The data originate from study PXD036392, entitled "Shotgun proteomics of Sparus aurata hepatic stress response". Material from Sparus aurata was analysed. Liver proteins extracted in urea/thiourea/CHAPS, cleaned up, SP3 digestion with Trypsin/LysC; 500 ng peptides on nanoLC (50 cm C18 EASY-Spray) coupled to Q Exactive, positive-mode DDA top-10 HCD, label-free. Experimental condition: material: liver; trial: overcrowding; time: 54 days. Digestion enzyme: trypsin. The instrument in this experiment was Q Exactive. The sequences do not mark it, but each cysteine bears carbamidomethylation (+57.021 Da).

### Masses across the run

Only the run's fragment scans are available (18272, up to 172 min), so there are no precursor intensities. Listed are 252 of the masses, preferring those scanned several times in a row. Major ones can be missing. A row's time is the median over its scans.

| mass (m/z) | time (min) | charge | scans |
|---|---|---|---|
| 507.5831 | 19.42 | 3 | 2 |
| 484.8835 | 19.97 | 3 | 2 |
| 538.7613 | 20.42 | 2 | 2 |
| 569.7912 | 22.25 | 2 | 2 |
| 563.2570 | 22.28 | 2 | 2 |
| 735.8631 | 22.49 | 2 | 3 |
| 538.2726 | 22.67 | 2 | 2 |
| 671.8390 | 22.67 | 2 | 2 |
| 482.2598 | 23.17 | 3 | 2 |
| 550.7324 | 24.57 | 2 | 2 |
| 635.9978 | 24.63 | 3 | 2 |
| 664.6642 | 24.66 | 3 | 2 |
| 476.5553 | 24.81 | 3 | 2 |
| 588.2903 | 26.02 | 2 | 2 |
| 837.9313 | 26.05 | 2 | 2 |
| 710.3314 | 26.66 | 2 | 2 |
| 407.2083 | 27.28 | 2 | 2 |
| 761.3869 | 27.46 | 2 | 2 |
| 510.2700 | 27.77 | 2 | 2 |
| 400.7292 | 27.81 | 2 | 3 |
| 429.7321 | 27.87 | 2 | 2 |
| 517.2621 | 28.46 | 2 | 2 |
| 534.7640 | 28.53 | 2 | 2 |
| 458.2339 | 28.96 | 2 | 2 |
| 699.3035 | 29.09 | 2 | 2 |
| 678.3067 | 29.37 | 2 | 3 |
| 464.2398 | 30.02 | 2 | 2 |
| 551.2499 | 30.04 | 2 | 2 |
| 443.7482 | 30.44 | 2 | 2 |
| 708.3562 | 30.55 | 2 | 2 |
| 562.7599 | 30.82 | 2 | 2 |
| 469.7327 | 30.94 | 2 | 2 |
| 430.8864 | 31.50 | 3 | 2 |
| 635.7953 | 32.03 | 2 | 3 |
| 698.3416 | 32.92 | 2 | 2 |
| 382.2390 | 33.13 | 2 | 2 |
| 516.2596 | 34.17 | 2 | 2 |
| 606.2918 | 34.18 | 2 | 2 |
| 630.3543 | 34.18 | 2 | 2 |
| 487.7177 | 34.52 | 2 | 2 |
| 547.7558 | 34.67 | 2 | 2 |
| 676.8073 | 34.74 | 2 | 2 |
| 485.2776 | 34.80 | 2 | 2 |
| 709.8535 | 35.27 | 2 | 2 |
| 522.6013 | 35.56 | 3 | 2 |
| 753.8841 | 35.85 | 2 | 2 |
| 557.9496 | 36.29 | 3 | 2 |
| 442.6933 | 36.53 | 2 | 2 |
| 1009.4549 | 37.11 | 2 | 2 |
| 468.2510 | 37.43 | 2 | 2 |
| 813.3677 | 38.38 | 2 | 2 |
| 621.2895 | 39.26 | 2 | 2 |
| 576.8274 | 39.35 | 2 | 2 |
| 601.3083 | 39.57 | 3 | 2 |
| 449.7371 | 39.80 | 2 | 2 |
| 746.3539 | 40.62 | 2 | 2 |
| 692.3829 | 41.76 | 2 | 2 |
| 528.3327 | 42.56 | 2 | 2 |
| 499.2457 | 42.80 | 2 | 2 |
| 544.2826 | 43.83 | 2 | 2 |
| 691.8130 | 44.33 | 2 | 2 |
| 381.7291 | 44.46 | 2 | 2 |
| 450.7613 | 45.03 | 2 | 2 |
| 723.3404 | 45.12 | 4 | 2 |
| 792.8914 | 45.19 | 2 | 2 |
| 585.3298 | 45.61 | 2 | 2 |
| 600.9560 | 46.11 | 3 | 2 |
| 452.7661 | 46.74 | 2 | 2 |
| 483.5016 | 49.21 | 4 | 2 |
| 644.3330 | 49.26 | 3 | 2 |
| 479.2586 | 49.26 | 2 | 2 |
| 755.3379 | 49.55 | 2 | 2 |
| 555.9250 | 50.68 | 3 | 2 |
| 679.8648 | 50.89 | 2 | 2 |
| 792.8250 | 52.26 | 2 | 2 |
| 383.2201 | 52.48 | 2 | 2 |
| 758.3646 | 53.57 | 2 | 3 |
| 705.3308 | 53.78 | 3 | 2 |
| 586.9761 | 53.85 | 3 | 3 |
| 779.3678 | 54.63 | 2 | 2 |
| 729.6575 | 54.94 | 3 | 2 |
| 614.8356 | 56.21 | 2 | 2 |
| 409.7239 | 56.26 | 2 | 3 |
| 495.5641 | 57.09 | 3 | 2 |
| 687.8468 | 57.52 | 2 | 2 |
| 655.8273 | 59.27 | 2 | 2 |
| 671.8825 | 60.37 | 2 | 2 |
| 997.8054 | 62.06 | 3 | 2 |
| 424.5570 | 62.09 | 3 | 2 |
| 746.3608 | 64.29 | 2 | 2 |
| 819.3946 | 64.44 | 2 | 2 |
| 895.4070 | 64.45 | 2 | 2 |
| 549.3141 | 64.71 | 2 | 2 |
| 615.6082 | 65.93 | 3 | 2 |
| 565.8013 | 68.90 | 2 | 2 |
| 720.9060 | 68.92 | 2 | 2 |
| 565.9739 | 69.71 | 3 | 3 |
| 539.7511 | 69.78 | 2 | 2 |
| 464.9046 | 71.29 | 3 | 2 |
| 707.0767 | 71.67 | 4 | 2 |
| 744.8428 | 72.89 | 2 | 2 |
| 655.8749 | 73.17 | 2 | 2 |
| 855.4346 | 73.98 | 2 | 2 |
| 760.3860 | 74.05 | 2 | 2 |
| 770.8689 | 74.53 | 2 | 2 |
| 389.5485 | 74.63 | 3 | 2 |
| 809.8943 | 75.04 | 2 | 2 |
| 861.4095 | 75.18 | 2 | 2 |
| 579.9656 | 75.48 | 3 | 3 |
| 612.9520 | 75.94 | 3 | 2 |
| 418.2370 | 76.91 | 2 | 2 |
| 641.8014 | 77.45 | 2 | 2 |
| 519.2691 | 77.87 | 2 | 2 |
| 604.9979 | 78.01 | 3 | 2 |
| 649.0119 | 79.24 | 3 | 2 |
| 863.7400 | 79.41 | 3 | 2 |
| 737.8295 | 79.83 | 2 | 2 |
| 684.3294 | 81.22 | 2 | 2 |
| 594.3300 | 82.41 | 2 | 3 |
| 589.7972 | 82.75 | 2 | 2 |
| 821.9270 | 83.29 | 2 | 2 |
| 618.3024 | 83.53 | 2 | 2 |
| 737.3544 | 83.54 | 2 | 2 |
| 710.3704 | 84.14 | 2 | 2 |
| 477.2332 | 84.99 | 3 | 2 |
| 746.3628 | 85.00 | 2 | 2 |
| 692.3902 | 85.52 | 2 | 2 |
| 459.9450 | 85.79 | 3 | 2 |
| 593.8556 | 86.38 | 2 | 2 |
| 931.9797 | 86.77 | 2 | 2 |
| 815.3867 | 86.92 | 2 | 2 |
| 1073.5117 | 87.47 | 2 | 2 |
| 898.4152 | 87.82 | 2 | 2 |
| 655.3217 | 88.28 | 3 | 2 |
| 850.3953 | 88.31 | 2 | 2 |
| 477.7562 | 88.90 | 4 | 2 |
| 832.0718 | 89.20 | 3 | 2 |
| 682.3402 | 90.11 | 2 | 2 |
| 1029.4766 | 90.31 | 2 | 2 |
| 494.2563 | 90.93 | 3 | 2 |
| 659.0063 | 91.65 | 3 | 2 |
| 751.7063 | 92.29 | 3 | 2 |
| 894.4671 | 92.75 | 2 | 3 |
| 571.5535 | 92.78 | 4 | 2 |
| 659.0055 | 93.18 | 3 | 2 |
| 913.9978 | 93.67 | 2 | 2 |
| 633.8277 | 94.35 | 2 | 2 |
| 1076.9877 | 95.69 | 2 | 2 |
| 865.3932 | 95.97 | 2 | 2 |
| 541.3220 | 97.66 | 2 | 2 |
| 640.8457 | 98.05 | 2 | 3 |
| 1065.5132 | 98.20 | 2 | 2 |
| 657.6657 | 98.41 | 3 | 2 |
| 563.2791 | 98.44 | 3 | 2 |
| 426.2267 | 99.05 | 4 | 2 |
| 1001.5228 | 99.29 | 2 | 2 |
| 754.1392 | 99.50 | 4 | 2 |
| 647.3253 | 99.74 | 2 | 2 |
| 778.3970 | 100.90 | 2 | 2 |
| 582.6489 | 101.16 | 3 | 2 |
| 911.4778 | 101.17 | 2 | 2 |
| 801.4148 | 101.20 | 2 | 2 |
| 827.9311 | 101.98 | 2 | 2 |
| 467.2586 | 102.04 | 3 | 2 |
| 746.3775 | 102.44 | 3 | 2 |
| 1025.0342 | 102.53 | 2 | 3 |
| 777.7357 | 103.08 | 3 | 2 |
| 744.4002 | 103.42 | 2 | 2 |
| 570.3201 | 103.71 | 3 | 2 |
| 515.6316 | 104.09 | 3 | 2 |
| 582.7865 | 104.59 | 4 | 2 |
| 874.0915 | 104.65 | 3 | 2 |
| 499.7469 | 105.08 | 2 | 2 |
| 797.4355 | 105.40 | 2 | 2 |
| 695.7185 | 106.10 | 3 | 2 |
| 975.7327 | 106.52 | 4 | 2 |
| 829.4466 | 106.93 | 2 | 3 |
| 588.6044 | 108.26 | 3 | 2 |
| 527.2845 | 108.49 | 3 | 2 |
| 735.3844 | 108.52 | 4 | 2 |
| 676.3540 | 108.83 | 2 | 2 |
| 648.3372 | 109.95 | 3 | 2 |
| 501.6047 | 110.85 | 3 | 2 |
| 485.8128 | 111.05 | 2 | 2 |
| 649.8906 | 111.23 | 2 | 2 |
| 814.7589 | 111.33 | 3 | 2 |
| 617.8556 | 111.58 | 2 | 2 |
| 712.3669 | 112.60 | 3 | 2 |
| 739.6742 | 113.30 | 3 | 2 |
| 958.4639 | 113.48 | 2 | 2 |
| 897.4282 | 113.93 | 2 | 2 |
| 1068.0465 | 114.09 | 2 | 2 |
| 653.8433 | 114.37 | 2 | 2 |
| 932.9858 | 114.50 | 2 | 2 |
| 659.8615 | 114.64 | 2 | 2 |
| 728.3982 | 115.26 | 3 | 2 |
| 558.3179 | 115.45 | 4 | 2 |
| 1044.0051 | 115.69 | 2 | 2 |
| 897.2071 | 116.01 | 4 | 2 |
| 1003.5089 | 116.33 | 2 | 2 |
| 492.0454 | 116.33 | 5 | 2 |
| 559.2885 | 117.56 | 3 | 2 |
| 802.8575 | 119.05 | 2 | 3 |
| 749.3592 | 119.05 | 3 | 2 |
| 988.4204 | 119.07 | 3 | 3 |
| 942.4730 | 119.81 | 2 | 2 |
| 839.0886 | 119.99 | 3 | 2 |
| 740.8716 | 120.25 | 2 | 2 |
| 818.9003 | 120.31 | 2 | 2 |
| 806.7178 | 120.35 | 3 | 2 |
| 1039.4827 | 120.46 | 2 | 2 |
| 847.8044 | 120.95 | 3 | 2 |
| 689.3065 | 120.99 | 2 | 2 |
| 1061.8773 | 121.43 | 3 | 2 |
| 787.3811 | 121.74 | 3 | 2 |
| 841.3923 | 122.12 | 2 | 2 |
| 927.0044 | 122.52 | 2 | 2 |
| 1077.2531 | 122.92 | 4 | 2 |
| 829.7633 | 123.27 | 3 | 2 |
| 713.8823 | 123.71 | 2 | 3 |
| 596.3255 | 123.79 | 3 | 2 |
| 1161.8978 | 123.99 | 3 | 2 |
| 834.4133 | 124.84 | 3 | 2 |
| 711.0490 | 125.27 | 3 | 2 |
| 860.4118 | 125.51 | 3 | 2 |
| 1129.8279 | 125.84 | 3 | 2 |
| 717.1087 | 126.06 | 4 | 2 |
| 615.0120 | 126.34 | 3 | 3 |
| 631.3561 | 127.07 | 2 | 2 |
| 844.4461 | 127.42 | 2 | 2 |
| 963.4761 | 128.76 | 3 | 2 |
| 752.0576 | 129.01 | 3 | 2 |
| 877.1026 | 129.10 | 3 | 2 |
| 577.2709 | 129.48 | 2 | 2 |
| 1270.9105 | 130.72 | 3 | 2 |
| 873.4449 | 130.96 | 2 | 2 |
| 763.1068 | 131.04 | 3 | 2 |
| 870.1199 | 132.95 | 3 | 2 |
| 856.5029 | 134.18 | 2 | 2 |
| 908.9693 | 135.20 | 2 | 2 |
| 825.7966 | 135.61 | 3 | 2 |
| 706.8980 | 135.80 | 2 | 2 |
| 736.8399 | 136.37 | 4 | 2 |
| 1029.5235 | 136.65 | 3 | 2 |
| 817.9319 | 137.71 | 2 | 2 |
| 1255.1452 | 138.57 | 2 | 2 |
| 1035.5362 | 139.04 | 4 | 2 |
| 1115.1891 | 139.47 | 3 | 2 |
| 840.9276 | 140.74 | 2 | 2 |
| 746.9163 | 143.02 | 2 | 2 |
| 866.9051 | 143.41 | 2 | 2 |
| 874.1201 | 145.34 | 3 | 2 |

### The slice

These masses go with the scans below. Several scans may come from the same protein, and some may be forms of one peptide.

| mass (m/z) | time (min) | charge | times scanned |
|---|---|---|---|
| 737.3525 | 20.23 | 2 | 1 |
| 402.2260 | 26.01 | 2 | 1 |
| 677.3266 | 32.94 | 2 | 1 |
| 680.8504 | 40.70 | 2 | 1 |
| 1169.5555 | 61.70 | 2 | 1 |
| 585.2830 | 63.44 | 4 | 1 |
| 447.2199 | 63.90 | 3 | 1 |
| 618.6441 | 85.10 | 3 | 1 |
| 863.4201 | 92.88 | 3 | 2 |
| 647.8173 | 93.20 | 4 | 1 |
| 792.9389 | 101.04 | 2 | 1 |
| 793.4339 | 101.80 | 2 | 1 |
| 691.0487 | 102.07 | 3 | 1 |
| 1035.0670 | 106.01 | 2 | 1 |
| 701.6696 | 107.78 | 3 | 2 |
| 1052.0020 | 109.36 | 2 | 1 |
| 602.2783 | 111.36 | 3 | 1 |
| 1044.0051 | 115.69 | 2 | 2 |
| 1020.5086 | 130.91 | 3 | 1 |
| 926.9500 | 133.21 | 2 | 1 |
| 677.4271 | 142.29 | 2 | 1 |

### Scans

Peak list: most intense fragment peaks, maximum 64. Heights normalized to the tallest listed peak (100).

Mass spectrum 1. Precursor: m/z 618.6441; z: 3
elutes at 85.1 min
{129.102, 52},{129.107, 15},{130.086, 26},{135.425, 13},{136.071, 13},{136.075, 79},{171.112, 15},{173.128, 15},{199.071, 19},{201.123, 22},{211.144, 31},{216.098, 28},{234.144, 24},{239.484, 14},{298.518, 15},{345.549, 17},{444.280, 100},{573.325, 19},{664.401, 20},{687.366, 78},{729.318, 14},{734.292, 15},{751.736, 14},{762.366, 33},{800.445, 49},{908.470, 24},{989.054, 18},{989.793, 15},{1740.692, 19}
Sequence: FKLEEDYELNEPLSK (strong, 90%)
Matched peaks: 129.10 y1-H2O | 130.09 y1-NH3 | 136.08 Y immonium | 173.13 int LS-CO | 201.12 int LS | 211.14 int PL | 234.14 y2 | 444.28 y4 | 573.33 y5 | 687.37 y6 | 762.37 b6 | 800.45 y7

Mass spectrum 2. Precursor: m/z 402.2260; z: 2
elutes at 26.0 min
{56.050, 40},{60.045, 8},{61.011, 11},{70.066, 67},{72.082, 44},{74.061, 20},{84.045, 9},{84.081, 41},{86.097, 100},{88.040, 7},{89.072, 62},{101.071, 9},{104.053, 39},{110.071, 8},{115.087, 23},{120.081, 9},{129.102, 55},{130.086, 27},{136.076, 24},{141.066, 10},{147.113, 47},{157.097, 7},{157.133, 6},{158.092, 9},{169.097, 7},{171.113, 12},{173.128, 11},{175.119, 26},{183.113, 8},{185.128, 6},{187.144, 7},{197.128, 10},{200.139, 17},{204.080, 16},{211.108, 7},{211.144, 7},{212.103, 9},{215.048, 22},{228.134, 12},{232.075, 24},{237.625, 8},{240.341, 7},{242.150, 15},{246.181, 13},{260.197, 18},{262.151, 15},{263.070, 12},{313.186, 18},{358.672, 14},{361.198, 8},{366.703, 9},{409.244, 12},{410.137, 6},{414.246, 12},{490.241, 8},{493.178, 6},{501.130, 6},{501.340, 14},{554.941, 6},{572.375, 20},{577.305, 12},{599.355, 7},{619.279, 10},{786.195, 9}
Sequence: ACAVAALK (strong, 95%)
Matched peaks: 72.08 V immonium | 84.08 K-NH3 immonium | 86.10 L/I immonium | 129.10 y1-H2O | 130.09 y1-NH3 | 147.11 y1 | 204.08 a2 | 232.08 b2 | 242.15 int AVA | 260.20 y2 | 313.19 int AVAA | 366.70 y7++ | 501.34 y5 | 572.38 y6

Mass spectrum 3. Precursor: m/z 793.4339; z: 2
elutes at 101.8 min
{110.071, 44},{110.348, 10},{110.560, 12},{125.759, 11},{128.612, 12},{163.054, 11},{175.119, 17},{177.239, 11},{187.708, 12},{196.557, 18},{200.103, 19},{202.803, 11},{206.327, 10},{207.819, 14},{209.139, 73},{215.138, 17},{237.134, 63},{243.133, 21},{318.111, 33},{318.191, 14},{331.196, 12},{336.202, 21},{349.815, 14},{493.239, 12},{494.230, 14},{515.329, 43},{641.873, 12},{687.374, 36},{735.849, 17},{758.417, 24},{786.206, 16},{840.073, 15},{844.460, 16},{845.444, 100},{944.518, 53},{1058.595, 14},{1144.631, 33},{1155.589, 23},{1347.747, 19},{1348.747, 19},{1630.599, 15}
Sequence: ELAQSLVSAGN(deam)GLGIR (very strong, 98%)
Matched peaks: 175.12 y1 | 215.14 a2 | 243.13 b2 | 515.33 y5 | 687.37 y7 | 758.42 y8 | 845.44 y9 | 944.52 y10 | 1144.63 y12

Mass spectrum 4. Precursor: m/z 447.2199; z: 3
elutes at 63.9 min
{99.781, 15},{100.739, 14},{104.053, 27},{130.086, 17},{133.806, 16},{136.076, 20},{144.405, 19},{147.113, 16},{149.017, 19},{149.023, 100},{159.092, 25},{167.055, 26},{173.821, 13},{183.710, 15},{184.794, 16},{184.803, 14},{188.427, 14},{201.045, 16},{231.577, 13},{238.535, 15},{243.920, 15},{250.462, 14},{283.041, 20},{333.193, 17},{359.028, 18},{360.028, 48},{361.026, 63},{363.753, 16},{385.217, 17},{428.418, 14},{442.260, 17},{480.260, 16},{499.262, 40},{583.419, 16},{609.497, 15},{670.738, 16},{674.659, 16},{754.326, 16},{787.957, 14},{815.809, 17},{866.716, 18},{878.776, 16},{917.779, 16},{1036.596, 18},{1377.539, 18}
Sequence: VRENMTEFWK (very strong, 99%)
Matched peaks: 104.05 M immonium | 130.09 y1-NH3 | 147.11 y1 | 159.09 W immonium | 333.19 y2 | 385.22 b3 | 480.26 y3 | 499.26 b4

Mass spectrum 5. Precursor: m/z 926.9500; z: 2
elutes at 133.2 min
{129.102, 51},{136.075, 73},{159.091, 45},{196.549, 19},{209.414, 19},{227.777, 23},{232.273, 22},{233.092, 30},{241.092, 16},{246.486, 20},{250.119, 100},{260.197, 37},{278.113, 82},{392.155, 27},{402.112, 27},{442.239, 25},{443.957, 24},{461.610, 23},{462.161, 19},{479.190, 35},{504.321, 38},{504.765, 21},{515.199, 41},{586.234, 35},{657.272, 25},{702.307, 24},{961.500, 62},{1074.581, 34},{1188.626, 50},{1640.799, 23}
Sequence: NYNSWNIDNDIMLIK (very strong, 99%)
Matched peaks: 129.10 y1-H2O | 136.08 Y immonium | 159.09 W immonium | 250.12 a2 | 260.20 y2 | 278.11 b2 | 392.16 b3 | 462.16 b4-NH3 | 479.19 b4 | 504.32 y4 | 961.50 y8 | 1074.58 y9 | 1188.63 y10

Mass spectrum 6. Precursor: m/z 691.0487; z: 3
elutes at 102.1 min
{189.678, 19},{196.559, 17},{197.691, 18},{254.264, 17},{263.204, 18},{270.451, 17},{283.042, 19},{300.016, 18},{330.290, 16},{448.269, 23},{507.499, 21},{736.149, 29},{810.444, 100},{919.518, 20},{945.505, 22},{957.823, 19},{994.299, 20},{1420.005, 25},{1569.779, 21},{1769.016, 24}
Sequence: none found

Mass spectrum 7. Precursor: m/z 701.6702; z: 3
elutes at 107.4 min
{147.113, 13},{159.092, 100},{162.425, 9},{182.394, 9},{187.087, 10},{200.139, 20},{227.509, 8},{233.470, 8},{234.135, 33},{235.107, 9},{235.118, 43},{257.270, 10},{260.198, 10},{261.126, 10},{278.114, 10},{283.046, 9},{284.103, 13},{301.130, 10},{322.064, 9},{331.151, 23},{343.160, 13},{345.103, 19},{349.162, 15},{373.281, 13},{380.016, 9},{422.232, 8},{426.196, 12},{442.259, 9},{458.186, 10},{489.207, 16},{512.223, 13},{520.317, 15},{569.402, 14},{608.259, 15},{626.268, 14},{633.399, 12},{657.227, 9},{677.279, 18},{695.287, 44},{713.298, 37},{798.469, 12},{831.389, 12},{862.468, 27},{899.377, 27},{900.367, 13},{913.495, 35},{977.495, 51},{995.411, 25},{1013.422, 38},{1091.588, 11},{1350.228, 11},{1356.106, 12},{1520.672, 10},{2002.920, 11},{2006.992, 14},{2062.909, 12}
Sequence: HPNYNSWNIDNDIM(ox)LIK (very strong, 99%)
Matched peaks: 147.11 y1 | 159.09 W immonium | 235.12 b2 | 260.20 y2 | 261.13 int IM(ox) | 278.11 int NY | 301.13 int WN | 331.15 b3-H2O | 343.16 int NID | 345.10 int DND | 349.16 b3 | 373.28 y3 | 458.19 int IDND | 489.21 int PNYN | 512.22 b4 | 520.32 y4 | 569.40 y5-CH4SO | 608.26 b5-H2O | 626.27 b5 | 633.40 y5 | 695.29 b6-H2O | 713.30 b6 | 798.47 y7-CH4SO | 862.47 y7 | 899.38 b7 | 913.50 y8-CH4SO | 977.50 y8 | 995.41 b8-H2O | 1013.42 b8

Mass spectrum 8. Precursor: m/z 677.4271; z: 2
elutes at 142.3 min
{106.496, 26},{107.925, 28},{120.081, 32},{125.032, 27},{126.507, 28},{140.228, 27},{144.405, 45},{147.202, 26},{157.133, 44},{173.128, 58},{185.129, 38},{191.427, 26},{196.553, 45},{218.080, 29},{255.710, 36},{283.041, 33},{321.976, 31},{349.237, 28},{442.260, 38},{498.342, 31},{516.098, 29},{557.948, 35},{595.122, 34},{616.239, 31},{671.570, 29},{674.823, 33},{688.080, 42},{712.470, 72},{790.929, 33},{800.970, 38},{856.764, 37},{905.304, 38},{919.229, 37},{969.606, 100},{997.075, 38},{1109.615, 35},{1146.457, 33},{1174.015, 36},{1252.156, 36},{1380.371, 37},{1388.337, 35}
Sequence: ALSLGSLTIPLIR (strong, 90%)
Matched peaks: 157.13 a2 | 185.13 b2 | 442.26 b5 | 498.34 y4 | 712.47 y6 | 969.61 y9

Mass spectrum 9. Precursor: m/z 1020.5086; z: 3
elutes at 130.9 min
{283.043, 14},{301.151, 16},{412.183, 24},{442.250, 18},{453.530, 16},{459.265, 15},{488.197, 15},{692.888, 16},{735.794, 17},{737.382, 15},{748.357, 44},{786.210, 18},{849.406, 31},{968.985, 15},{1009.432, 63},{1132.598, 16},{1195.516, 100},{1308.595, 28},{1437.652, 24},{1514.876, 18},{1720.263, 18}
Sequence: AVPLSTANVATTLTPADQLWCTSSDNAVR (weak, 60%)
Matched peaks: 412.18 int PADQ | 459.27 y4 | 737.38 b8-NH3 | 748.36 y7 | 849.41 y8 | 1009.43 y9 | 1195.52 y10 | 1308.60 y11

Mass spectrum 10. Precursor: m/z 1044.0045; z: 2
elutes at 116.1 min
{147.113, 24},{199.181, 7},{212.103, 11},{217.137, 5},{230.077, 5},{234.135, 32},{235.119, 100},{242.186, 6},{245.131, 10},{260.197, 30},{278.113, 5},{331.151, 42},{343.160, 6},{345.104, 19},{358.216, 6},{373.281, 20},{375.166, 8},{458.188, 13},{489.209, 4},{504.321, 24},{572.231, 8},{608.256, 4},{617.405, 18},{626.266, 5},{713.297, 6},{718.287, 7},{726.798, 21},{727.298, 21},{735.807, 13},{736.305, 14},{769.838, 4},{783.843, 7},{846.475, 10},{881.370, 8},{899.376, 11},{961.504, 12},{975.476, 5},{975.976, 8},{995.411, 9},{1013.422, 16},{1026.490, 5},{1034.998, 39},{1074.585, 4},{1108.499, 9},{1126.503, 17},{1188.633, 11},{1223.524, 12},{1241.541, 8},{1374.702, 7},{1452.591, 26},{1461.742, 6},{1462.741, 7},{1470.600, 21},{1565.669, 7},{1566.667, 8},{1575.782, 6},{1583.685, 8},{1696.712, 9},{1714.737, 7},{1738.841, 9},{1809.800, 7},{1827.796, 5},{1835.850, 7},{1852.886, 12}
Compared with scan 7, the neutral mass is about 15.99 Da lighter. The peaks in common include scan 7's b2, b5, b6, b7, b8, y1, y2 and y3. Moved by the same mass: scan 7's y4 to 504.32, y5 to 617.41, y7 to 846.48, y8 to 961.50.
Sequence: HPNYNSWNIDNDIMLIK (very strong, 99%)
Matched peaks: 147.11 y1 | 212.10 int PN | 217.14 int IM-CO | 230.08 int DN | 235.12 b2 | 242.19 y2-H2O | 245.13 int IM | 260.20 y2 | 278.11 int NY | 331.15 b3-H2O | 343.16 int NID | 345.10 int DND | 358.22 int IML | 373.28 y3 | 375.17 int PNY | 458.19 int IDND | 489.21 int PNYN | 504.32 y4 | 608.26 b5-H2O | 617.41 y5 | 626.27 b5 | 713.30 b6 | 726.80 b12-H2O++ | 727.30 b12-NH3++ | 735.81 b12++ | 736.31 b12++ iso1 | 783.84 b13-NH3++ | 846.48 y7 | 881.37 b7-H2O | 899.38 b7 | 961.50 y8 | 975.48 y16++ | 975.98 y16++ iso1 | 995.41 b8-H2O | 1013.42 b8 | 1035.00 precursor-H2O++ | 1074.59 y9 | 1108.50 b9-H2O | 1126.50 b9 | 1188.63 y10 | 1223.52 b10-H2O | 1241.54 b10 | 1374.70 y11 | 1452.59 b12-H2O | 1461.74 y12 | 1462.74 y12 iso1 | 1470.60 b12 | 1565.67 b13-H2O | 1566.67 b13-NH3 | 1575.78 y13 | 1583.69 b13 | 1696.71 b14-H2O | 1714.74 b14 | 1738.84 y14 | 1809.80 b15-H2O | 1827.80 b15 | 1835.85 y15-NH3 | 1852.89 y15

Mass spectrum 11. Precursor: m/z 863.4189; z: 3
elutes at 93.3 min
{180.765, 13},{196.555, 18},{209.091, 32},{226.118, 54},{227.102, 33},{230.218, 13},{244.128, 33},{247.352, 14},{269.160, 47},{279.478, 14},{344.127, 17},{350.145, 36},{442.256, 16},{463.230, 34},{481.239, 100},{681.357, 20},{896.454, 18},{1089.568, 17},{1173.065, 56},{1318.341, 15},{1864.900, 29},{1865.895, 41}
Sequence: DKPENVDVDREPAEALETVPDHI (weak, 60%)
Matched peaks: 226.12 b2-H2O | 227.10 b2-NH3 | 244.13 b2 | 269.16 y2 | 350.15 int PDH | 463.23 y4-H2O | 481.24 y4 | 681.36 y6 | 1173.07 y21++

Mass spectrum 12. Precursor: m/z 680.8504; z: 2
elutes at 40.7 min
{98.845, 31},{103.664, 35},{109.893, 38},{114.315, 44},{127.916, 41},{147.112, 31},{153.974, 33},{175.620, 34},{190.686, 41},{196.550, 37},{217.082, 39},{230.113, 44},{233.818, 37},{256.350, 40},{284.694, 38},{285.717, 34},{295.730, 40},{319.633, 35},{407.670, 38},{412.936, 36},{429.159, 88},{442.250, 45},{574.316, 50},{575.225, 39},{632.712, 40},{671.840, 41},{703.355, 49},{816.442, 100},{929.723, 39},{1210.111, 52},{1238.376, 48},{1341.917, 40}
Sequence: QTSEVLEVQEAK (strong, 90%)
Matched peaks: 147.11 y1 | 230.11 b2 | 429.16 b4-NH3 | 574.32 y5 | 671.84 precursor-H2O++ | 703.36 y6 | 816.44 y7

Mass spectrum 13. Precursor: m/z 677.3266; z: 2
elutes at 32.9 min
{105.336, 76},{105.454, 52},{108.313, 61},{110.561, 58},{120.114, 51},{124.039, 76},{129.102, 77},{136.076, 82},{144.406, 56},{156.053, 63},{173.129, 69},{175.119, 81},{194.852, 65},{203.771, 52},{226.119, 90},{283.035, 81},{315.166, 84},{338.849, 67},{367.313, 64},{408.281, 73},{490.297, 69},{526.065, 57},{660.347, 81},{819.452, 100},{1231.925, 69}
Sequence: none found

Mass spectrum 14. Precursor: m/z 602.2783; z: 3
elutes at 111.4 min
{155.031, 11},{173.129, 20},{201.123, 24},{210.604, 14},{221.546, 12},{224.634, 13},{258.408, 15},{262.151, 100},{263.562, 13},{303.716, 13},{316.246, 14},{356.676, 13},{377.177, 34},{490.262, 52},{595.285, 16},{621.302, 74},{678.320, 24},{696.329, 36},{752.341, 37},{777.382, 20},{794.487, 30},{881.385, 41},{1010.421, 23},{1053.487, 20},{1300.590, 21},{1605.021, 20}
Sequence: EHSIGATVEEMMLDSR (very strong, 99%)
Matched peaks: 173.13 int SI-CO | 201.12 int SI | 262.15 y2 | 377.18 y3 | 490.26 y4 | 595.29 b6 | 621.30 y5 | 678.32 b7-H2O | 696.33 b7 | 752.34 y6 | 777.38 b8-H2O | 881.39 y7 | 1010.42 y8 | 1053.49 b10

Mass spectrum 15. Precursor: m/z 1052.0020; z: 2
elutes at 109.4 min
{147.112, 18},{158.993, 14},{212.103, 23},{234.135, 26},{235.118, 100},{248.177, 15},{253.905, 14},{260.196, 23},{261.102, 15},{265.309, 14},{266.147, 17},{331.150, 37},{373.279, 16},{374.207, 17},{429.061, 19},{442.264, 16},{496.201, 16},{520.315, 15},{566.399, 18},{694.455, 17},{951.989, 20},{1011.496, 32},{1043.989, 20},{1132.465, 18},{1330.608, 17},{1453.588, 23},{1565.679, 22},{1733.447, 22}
Same neutral mass as scan 7, in a different charge state, but 2 min later. Recurring here: that scan's b2, y1, y2, y3 and y4.
Sequence: HPNYNSWNIDNDIM(ox)LIK (strong, 90%)
Matched peaks: 147.11 y1 | 212.10 int PN | 235.12 b2 | 260.20 y2 | 331.15 b3-H2O | 373.28 y3 | 374.21 int IM(ox)L | 520.32 y4 | 1565.68 b13-H2O

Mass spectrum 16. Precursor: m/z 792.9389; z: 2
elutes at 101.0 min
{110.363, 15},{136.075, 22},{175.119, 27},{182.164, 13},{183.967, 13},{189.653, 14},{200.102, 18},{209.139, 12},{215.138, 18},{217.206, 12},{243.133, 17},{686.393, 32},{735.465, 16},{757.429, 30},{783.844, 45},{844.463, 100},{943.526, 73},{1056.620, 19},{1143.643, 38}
Compared with scan 3, the neutral mass is about 0.99 Da lighter. The peaks in common include scan 3's b2 and y1. Moved by the same mass: scan 3's y7 to 686.39, y8 to 757.43, y9 to 844.46, y10 to 943.53, y12 to 1143.64.
Sequence: ELAQSLVSAGNGLGIR (very strong, 99%)
Matched peaks: 175.12 y1 | 200.10 int AQ | 215.14 a2 | 243.13 b2 | 686.39 y7 | 757.43 y8 | 844.46 y9 | 943.53 y10 | 1056.62 y11 | 1143.64 y12

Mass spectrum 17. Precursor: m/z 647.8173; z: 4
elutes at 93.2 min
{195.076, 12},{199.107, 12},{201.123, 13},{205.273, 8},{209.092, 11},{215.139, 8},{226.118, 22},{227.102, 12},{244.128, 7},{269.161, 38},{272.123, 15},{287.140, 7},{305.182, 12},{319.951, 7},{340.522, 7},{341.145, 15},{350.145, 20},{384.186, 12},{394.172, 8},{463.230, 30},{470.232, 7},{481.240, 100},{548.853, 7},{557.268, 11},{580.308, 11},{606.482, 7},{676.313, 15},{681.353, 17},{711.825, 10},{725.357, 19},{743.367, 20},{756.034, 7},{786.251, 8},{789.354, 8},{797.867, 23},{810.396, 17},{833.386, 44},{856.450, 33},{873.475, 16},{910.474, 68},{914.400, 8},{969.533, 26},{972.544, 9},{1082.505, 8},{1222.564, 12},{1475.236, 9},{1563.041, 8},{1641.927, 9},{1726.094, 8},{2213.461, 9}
Sequence: DKPENVDVDREPAEALETVPDHI (strong, 90%)
Matched peaks: 201.12 int TV | 226.12 b2-H2O | 227.10 b2-NH3 | 244.13 b2 | 269.16 y2 | 272.12 int AEA | 341.15 int PEN | 350.15 int PDH | 384.19 y3 | 463.23 y4-H2O | 481.24 y4 | 580.31 y5 | 681.35 y6 | 789.35 b14-NH3++ | 797.87 b14++ | 810.40 y7 | 833.39 b15++

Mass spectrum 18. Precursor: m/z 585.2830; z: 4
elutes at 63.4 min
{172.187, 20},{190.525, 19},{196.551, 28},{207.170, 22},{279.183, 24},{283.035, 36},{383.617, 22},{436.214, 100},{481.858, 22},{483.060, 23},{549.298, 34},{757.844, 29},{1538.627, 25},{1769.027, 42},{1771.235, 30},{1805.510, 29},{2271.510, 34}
Sequence: LGEHDIYRNEGTEQFISSSR (weak, 60%)
Matched peaks: 436.21 y4 | 549.30 y5 | 757.84 b13++

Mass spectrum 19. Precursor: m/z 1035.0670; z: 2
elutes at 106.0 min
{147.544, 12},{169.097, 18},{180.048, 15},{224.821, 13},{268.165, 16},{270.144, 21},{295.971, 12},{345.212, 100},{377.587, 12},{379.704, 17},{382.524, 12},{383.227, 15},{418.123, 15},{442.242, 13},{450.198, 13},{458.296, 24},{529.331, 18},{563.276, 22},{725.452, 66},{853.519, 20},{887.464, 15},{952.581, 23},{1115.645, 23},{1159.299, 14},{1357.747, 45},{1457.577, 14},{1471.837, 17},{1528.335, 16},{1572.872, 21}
Sequence: LSEPATLNQYVQPVALPTK (strong, 90%)
Matched peaks: 169.10 int PA | 268.17 int PVA | 270.14 int PAT | 345.21 y3 | 383.23 int PATL | 458.30 y4 | 529.33 y5 | 725.45 y7 | 853.52 y8 | 952.58 y9 | 1115.65 y10 | 1357.75 y12

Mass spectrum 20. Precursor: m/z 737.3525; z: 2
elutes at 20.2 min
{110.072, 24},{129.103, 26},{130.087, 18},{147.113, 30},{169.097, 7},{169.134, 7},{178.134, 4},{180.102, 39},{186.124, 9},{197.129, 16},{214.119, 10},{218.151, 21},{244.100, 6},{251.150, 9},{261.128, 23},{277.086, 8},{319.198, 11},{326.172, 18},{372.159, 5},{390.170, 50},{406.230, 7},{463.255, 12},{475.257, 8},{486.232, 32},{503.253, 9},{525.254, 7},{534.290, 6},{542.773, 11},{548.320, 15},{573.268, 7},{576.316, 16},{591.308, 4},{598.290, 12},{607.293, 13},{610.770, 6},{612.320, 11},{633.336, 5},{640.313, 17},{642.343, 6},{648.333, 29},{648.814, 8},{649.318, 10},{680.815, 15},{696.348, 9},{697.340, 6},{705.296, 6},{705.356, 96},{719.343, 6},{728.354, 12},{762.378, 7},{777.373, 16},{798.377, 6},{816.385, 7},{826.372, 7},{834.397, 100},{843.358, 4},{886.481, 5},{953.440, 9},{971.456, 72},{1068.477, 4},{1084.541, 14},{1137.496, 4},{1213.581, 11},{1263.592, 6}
Sequence: LM(ox)ELHGEGGAGSTAK (very strong, 99%)
Matched peaks: 110.07 H immonium | 129.10 y1-H2O | 130.09 y1-NH3 | 147.11 y1 | 197.13 b2-CH4SO | 218.15 y2 | 251.15 int LH | 261.13 b2 | 277.09 int M(ox)E | 319.20 y3 | 326.17 b3-CH4SO | 372.16 b3-H2O | 390.17 b3 | 406.23 y4 | 463.26 y5 | 475.26 a4 | 486.23 y11++ | 503.25 b4 | 534.29 y6 | 542.77 y12++ | 576.32 b5-CH4SO | 591.31 y7 | 598.29 y13-H2O++ | 607.29 y13++ | 612.32 a5 | 633.34 b6-CH4SO | 640.31 b5 | 648.33 y8 | 648.81 y14-CH4SO++ | 649.32 y14-CH4SO++ iso1 | 680.82 y14++ | 697.34 b6 | 705.36 precursor-CH4SO++ | 728.35 precursor-H2O++ | 762.38 b7-CH4SO | 777.37 y9 | 798.38 a7 | 816.39 y10-H2O | 826.37 b7 | 834.40 y10 | 953.44 y11-H2O | 971.46 y11 | 1068.48 b11 | 1084.54 y12 | 1137.50 b12-H2O | 1213.58 y13 | 1263.59 b14-CH4SO

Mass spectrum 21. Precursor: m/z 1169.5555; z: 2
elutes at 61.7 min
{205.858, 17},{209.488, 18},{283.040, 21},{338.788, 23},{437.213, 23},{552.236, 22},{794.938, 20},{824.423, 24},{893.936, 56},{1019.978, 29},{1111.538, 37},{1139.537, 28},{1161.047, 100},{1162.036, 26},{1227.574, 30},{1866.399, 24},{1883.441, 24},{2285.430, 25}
Sequence: LGEHDIYRNEGTEQFISSSR (strong, 90%)
Matched peaks: 437.21 b4 | 552.24 b5 | 824.42 y7 | 893.94 y15++ | 1019.98 y17++ | 1111.54 y10 | 1161.05 precursor-NH3++ | 1227.57 b10

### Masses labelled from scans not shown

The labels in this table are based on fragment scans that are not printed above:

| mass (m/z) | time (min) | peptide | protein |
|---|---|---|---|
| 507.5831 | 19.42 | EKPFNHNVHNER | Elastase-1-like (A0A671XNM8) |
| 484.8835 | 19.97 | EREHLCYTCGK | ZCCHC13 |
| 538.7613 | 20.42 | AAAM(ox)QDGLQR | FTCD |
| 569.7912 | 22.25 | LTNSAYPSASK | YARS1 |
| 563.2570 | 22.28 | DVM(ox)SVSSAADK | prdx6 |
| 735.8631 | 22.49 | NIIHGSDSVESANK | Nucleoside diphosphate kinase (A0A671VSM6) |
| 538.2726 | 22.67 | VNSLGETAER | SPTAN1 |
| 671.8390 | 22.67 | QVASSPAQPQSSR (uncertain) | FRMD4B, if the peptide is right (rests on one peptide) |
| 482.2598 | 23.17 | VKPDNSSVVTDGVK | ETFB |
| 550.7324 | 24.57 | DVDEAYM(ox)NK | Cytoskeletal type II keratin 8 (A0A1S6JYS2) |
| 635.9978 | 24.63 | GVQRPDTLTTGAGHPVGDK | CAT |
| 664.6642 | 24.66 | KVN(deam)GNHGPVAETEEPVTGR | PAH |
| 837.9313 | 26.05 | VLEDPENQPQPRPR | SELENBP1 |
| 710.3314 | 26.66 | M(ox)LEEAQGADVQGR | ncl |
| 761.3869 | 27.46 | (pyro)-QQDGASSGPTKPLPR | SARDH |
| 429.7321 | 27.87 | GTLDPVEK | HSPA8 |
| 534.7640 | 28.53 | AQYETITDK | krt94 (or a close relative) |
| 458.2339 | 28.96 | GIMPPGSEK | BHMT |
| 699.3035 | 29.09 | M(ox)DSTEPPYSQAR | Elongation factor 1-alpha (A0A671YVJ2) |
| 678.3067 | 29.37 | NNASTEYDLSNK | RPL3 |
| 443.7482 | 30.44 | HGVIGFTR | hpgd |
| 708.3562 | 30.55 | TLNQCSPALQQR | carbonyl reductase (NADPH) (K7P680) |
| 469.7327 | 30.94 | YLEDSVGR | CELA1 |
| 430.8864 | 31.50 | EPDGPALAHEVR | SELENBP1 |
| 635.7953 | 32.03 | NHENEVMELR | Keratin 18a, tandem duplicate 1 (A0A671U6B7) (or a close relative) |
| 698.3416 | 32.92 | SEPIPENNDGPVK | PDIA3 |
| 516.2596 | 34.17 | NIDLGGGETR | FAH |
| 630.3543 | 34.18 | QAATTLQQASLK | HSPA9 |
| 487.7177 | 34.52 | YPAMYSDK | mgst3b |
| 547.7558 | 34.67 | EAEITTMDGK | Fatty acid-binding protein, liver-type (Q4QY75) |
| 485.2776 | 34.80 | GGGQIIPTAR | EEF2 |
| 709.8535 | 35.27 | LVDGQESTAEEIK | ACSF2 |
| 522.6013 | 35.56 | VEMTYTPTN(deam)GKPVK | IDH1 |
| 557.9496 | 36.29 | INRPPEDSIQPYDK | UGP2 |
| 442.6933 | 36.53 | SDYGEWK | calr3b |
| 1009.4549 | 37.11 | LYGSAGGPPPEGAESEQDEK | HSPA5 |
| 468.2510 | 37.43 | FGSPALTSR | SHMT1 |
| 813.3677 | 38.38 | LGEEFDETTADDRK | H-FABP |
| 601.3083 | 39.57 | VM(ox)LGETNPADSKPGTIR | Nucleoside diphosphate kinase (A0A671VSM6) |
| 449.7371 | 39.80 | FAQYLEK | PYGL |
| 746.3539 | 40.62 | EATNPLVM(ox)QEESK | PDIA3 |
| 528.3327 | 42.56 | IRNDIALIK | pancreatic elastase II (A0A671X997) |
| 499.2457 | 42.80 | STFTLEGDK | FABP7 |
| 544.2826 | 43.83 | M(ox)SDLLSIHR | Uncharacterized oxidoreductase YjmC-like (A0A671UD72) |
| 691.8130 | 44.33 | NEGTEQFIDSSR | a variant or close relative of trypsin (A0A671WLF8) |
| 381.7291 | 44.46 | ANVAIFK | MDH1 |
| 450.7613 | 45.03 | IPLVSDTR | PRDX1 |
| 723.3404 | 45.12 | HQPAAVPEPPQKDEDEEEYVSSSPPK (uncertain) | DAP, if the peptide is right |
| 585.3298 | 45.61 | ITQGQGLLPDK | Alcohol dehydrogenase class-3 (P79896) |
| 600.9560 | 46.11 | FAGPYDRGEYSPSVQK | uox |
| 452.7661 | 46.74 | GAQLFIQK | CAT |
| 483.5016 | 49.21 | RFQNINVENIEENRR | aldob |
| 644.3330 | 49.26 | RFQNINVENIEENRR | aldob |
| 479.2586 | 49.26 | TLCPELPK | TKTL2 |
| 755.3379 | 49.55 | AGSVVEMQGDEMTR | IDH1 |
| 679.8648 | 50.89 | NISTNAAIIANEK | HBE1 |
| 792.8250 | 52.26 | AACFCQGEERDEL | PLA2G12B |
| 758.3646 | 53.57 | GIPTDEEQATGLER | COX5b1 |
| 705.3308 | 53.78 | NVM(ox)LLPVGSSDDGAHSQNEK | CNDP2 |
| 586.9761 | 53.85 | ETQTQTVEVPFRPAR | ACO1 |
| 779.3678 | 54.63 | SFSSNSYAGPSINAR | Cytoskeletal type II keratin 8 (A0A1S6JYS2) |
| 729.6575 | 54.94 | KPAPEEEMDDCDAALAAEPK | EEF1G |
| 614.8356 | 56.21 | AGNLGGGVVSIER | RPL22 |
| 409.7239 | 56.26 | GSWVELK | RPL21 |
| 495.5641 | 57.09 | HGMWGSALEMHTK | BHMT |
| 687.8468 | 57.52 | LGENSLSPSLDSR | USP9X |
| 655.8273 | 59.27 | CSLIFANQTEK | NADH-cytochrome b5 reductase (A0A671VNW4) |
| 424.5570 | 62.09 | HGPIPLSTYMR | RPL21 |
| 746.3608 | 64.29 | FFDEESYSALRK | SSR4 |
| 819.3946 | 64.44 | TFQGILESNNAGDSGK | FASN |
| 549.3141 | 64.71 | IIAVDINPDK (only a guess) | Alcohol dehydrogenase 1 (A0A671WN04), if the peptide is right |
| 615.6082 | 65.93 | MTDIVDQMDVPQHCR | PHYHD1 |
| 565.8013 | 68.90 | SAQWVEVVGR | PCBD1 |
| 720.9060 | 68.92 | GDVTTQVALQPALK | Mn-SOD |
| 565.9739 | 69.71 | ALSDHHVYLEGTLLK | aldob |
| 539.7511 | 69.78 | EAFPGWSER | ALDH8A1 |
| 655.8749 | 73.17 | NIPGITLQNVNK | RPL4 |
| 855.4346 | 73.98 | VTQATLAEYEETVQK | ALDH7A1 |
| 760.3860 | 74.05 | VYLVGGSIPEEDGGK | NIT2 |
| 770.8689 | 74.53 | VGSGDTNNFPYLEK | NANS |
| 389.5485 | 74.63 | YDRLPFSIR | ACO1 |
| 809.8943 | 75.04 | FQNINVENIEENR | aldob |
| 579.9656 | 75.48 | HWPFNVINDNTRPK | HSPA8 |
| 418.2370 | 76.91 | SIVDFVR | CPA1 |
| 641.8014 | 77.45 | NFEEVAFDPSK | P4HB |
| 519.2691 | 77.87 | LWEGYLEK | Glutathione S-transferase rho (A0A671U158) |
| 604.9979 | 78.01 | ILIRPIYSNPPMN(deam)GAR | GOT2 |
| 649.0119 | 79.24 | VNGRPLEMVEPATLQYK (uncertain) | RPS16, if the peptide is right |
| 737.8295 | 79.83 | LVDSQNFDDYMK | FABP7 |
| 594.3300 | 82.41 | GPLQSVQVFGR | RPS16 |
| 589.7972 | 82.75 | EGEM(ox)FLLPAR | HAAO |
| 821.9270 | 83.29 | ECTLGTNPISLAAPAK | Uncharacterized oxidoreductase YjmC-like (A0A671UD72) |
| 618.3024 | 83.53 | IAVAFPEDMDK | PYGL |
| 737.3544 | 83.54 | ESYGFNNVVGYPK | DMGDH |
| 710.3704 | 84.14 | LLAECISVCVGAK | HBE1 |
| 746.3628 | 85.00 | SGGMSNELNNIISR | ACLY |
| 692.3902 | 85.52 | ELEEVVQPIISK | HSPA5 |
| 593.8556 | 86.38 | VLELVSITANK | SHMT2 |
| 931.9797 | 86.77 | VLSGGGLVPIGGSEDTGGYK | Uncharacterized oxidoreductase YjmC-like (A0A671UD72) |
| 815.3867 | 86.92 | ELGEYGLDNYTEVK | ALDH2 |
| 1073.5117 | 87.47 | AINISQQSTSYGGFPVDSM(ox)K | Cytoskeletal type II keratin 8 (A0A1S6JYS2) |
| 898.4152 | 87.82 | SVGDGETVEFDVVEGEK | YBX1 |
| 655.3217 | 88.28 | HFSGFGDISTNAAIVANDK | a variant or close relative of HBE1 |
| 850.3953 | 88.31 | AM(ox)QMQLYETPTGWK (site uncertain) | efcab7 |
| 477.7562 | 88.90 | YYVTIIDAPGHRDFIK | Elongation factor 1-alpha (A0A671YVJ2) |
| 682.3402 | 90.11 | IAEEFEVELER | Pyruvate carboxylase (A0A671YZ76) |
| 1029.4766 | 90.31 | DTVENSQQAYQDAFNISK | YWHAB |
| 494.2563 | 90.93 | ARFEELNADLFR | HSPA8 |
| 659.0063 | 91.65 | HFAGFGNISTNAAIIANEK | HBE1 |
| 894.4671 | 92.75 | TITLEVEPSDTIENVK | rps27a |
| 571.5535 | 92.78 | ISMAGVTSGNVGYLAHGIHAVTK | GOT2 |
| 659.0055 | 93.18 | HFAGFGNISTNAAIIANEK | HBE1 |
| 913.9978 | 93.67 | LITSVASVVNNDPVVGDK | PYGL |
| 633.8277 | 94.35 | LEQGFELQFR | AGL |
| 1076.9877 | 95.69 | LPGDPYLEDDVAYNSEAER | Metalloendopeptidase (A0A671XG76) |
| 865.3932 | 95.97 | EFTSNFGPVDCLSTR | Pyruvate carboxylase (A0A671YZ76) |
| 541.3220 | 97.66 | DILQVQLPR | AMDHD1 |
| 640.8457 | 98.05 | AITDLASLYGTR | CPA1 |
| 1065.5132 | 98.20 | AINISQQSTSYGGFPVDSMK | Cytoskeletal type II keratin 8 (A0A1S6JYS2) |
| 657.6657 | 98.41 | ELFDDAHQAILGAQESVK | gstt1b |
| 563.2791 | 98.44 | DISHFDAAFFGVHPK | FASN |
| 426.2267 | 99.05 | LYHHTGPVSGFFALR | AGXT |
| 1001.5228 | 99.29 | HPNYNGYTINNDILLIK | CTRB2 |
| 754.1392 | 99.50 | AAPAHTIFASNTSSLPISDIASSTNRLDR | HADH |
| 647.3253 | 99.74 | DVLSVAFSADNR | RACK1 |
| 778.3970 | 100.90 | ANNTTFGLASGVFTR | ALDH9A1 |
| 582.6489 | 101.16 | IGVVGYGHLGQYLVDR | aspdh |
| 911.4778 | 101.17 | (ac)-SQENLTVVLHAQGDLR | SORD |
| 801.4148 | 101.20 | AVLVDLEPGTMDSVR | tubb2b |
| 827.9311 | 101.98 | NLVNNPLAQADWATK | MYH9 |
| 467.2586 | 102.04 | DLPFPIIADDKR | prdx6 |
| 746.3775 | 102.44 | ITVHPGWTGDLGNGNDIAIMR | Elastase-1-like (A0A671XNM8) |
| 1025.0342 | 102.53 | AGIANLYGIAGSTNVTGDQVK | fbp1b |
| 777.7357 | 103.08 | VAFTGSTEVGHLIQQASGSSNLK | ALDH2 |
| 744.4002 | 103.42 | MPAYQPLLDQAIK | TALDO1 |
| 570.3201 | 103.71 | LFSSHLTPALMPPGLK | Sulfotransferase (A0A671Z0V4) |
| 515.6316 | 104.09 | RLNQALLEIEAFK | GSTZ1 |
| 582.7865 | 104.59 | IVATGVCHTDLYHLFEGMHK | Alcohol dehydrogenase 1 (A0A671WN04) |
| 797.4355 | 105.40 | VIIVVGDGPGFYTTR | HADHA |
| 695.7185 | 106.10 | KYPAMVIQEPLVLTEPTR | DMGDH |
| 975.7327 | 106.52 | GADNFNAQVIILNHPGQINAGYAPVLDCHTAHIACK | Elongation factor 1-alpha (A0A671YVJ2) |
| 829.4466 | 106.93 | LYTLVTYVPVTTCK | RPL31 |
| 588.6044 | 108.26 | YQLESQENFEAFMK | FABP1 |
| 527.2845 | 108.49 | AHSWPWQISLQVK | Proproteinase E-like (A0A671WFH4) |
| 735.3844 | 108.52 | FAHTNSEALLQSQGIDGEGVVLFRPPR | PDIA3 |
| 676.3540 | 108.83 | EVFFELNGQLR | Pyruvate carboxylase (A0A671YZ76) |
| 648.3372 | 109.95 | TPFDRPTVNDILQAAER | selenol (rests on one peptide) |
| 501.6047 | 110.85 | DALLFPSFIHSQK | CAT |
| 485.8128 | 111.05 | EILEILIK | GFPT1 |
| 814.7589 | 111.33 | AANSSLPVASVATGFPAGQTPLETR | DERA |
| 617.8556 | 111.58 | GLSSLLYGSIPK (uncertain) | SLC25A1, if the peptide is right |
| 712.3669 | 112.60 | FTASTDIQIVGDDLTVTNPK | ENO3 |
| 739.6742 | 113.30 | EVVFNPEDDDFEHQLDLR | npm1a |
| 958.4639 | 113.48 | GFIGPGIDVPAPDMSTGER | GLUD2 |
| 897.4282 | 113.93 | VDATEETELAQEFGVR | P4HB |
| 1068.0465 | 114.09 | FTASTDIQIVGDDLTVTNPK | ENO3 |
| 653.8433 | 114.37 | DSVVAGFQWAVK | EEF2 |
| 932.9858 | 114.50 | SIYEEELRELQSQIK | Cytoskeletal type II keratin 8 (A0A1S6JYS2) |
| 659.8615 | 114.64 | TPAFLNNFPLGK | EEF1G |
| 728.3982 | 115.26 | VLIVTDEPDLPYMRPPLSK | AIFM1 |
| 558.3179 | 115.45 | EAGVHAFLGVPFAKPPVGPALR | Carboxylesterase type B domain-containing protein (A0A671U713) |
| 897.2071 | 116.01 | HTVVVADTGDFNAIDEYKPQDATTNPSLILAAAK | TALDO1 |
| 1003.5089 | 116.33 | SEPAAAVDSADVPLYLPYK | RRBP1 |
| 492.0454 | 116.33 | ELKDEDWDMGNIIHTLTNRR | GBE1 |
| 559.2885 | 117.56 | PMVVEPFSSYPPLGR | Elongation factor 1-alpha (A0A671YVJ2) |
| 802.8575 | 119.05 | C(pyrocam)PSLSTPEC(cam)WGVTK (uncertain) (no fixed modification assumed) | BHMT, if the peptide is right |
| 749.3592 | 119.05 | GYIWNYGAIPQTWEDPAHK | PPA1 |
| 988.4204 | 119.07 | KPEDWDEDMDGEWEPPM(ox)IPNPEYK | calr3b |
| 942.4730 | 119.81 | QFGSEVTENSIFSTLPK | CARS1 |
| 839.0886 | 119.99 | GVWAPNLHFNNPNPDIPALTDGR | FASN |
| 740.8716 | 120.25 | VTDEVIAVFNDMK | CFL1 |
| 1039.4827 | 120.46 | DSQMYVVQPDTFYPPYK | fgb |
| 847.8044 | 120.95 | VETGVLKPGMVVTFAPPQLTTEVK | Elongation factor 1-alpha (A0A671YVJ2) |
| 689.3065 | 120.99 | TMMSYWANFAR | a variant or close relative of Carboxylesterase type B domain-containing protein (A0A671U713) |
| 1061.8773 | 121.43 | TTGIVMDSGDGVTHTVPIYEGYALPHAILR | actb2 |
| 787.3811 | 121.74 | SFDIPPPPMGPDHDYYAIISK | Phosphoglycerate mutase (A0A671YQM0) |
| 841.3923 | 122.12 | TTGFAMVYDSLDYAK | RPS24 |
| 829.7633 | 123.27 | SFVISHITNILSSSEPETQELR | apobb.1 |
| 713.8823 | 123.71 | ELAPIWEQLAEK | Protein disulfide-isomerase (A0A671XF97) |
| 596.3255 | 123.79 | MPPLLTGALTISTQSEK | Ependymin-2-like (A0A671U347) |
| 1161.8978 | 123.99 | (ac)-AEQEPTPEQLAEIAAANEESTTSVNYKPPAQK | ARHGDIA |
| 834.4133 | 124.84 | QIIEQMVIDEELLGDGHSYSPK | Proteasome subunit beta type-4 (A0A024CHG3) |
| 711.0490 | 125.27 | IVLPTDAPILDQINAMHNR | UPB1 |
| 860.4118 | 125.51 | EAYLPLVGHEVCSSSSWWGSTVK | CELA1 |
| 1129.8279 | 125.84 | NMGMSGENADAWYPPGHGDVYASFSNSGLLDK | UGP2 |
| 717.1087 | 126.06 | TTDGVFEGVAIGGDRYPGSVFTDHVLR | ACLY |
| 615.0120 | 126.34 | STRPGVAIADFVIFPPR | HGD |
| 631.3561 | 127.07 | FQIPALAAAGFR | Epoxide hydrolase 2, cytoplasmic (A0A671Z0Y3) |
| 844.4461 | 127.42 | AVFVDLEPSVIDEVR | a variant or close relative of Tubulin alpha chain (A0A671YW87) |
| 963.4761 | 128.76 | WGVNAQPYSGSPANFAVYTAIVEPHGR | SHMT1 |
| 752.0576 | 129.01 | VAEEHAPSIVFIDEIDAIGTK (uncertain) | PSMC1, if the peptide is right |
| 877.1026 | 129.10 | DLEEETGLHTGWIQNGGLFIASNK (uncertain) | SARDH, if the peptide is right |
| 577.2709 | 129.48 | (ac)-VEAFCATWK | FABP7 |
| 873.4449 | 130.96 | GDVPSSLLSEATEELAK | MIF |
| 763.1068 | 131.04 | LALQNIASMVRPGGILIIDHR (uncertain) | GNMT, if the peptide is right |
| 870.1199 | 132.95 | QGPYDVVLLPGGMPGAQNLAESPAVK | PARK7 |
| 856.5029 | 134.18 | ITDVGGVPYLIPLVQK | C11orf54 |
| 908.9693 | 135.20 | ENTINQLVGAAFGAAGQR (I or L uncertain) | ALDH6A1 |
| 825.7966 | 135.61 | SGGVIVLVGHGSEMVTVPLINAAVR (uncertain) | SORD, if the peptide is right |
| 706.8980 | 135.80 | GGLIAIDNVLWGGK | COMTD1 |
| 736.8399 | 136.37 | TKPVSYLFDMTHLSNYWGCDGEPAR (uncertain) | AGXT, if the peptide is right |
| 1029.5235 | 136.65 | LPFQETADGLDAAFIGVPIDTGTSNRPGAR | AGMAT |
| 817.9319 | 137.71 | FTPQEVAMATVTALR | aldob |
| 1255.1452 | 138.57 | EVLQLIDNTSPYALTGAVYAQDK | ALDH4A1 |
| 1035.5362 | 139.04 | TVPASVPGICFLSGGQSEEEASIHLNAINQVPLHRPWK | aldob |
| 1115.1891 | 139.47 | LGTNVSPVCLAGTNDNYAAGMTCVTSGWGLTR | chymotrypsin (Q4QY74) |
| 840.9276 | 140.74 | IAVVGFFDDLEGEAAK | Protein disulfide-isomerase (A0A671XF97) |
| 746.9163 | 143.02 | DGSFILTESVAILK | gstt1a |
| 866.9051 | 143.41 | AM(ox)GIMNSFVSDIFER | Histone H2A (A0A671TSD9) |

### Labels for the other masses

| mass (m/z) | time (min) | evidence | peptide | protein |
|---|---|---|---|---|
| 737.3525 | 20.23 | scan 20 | LM(ox)ELHGEGGAGSTAK | RPS3A |
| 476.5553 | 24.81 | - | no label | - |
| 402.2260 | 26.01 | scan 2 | ACAVAALK | 6-phosphofructo-2-kinase/fructose-2, 6-bisphosphatase (Q9YGX7) |
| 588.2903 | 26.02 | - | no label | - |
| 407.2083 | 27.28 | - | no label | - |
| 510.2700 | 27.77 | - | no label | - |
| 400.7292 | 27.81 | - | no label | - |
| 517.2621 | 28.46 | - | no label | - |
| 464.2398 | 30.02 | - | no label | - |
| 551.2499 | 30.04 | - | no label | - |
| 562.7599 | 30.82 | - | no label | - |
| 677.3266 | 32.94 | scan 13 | no label | - |
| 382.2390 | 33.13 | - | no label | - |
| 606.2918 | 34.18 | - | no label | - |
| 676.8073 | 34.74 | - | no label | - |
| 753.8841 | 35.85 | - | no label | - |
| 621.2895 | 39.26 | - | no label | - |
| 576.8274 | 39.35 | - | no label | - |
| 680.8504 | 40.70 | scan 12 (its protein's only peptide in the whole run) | QTSEVLEVQEAK | gyg2 (rests on one peptide) |
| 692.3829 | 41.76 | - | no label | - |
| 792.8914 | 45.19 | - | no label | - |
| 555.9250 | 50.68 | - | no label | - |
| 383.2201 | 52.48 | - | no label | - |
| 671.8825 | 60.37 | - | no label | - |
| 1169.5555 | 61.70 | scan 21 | LGEHDIYRNEGTEQFISSSR | trypsin (A0A671WLF8) |
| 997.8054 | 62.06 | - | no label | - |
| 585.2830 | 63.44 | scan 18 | LGEHDIYRNEGTEQFISSSR (uncertain) | trypsin (A0A671WLF8), if the peptide is right |
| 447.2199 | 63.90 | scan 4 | VRENMTEFWK | pmt |
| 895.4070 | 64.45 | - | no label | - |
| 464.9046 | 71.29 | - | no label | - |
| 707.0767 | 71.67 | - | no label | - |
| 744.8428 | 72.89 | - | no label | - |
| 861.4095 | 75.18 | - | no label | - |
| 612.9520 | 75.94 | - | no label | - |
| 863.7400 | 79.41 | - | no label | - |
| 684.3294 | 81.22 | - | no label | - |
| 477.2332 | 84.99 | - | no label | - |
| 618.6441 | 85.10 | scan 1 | FKLEEDYELNEPLSK | SERPINB1 |
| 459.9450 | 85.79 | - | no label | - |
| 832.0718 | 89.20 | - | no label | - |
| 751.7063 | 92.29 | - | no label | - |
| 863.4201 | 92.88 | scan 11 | DKPENVDVDREPAEALETVPDHI (uncertain) | 6-phosphofructo-2-kinase/fructose-2, 6-bisphosphatase (Q9YGX7) (or a close relative), if the peptide is right |
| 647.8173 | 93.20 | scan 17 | DKPENVDVDREPAEALETVPDHI | 6-phosphofructo-2-kinase/fructose-2, 6-bisphosphatase (Q9YGX7) (or a close relative) |
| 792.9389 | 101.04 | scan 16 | ELAQSLVSAGNGLGIR | TYMP |
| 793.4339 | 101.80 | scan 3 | ELAQSLVSAGN(deam)GLGIR | TYMP |
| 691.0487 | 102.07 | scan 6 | no label | - |
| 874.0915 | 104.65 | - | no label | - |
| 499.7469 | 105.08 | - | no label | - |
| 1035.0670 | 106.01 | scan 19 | LSEPATLNQYVQPVALPTK | a variant or close relative of trypsin (A0A671WLF8) |
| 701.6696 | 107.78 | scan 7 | HPNYNSWNIDNDIM(ox)LIK | trypsin (A0A671WLF8) |
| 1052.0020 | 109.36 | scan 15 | HPNYNSWNIDNDIM(ox)LIK | trypsin (A0A671WLF8) |
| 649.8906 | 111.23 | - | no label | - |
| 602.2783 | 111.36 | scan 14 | EHSIGATVEEMMLDSR | pmt |
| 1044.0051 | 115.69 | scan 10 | HPNYNSWNIDNDIMLIK | trypsin (A0A671WLF8) |
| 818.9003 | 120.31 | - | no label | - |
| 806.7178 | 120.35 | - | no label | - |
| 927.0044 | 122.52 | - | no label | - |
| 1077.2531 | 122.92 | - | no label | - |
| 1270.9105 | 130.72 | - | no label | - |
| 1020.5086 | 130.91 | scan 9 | AVPLSTANVATTLTPADQLWCTSSDNAVR (uncertain) | long-chain-fatty-acid--CoA ligase (A0A671UFA4), if the peptide is right |
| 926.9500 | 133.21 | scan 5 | NYNSWNIDNDIMLIK | trypsin (A0A671WLF8) |
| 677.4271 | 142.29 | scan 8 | ALSLGSLTIPLIR | ESYT1 |
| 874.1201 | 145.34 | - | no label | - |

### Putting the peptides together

- Scans 2 and 17: 2 peptides of 6-phosphofructo-2-kinase/fructose-2, 6-bisphosphatase (Q9YGX7). These scans cover residues 106-113 and 448-470 of its 470 residues. 1 of the peptides could also come from a close relative. Scan 11 may belong here too.
- Scans 4 and 14: 2 peptides of phosphoethanolamine N-methyltransferase (pmt, A0A671VYI3). These scans cover residues 4-29 of its 492 residues.
- Scans 5, 7, 10, 15, 19 and 21: 4 peptides of trypsin (LOC115566653, A0A671WLF8) or of its close relatives. Scan 18 may belong here too.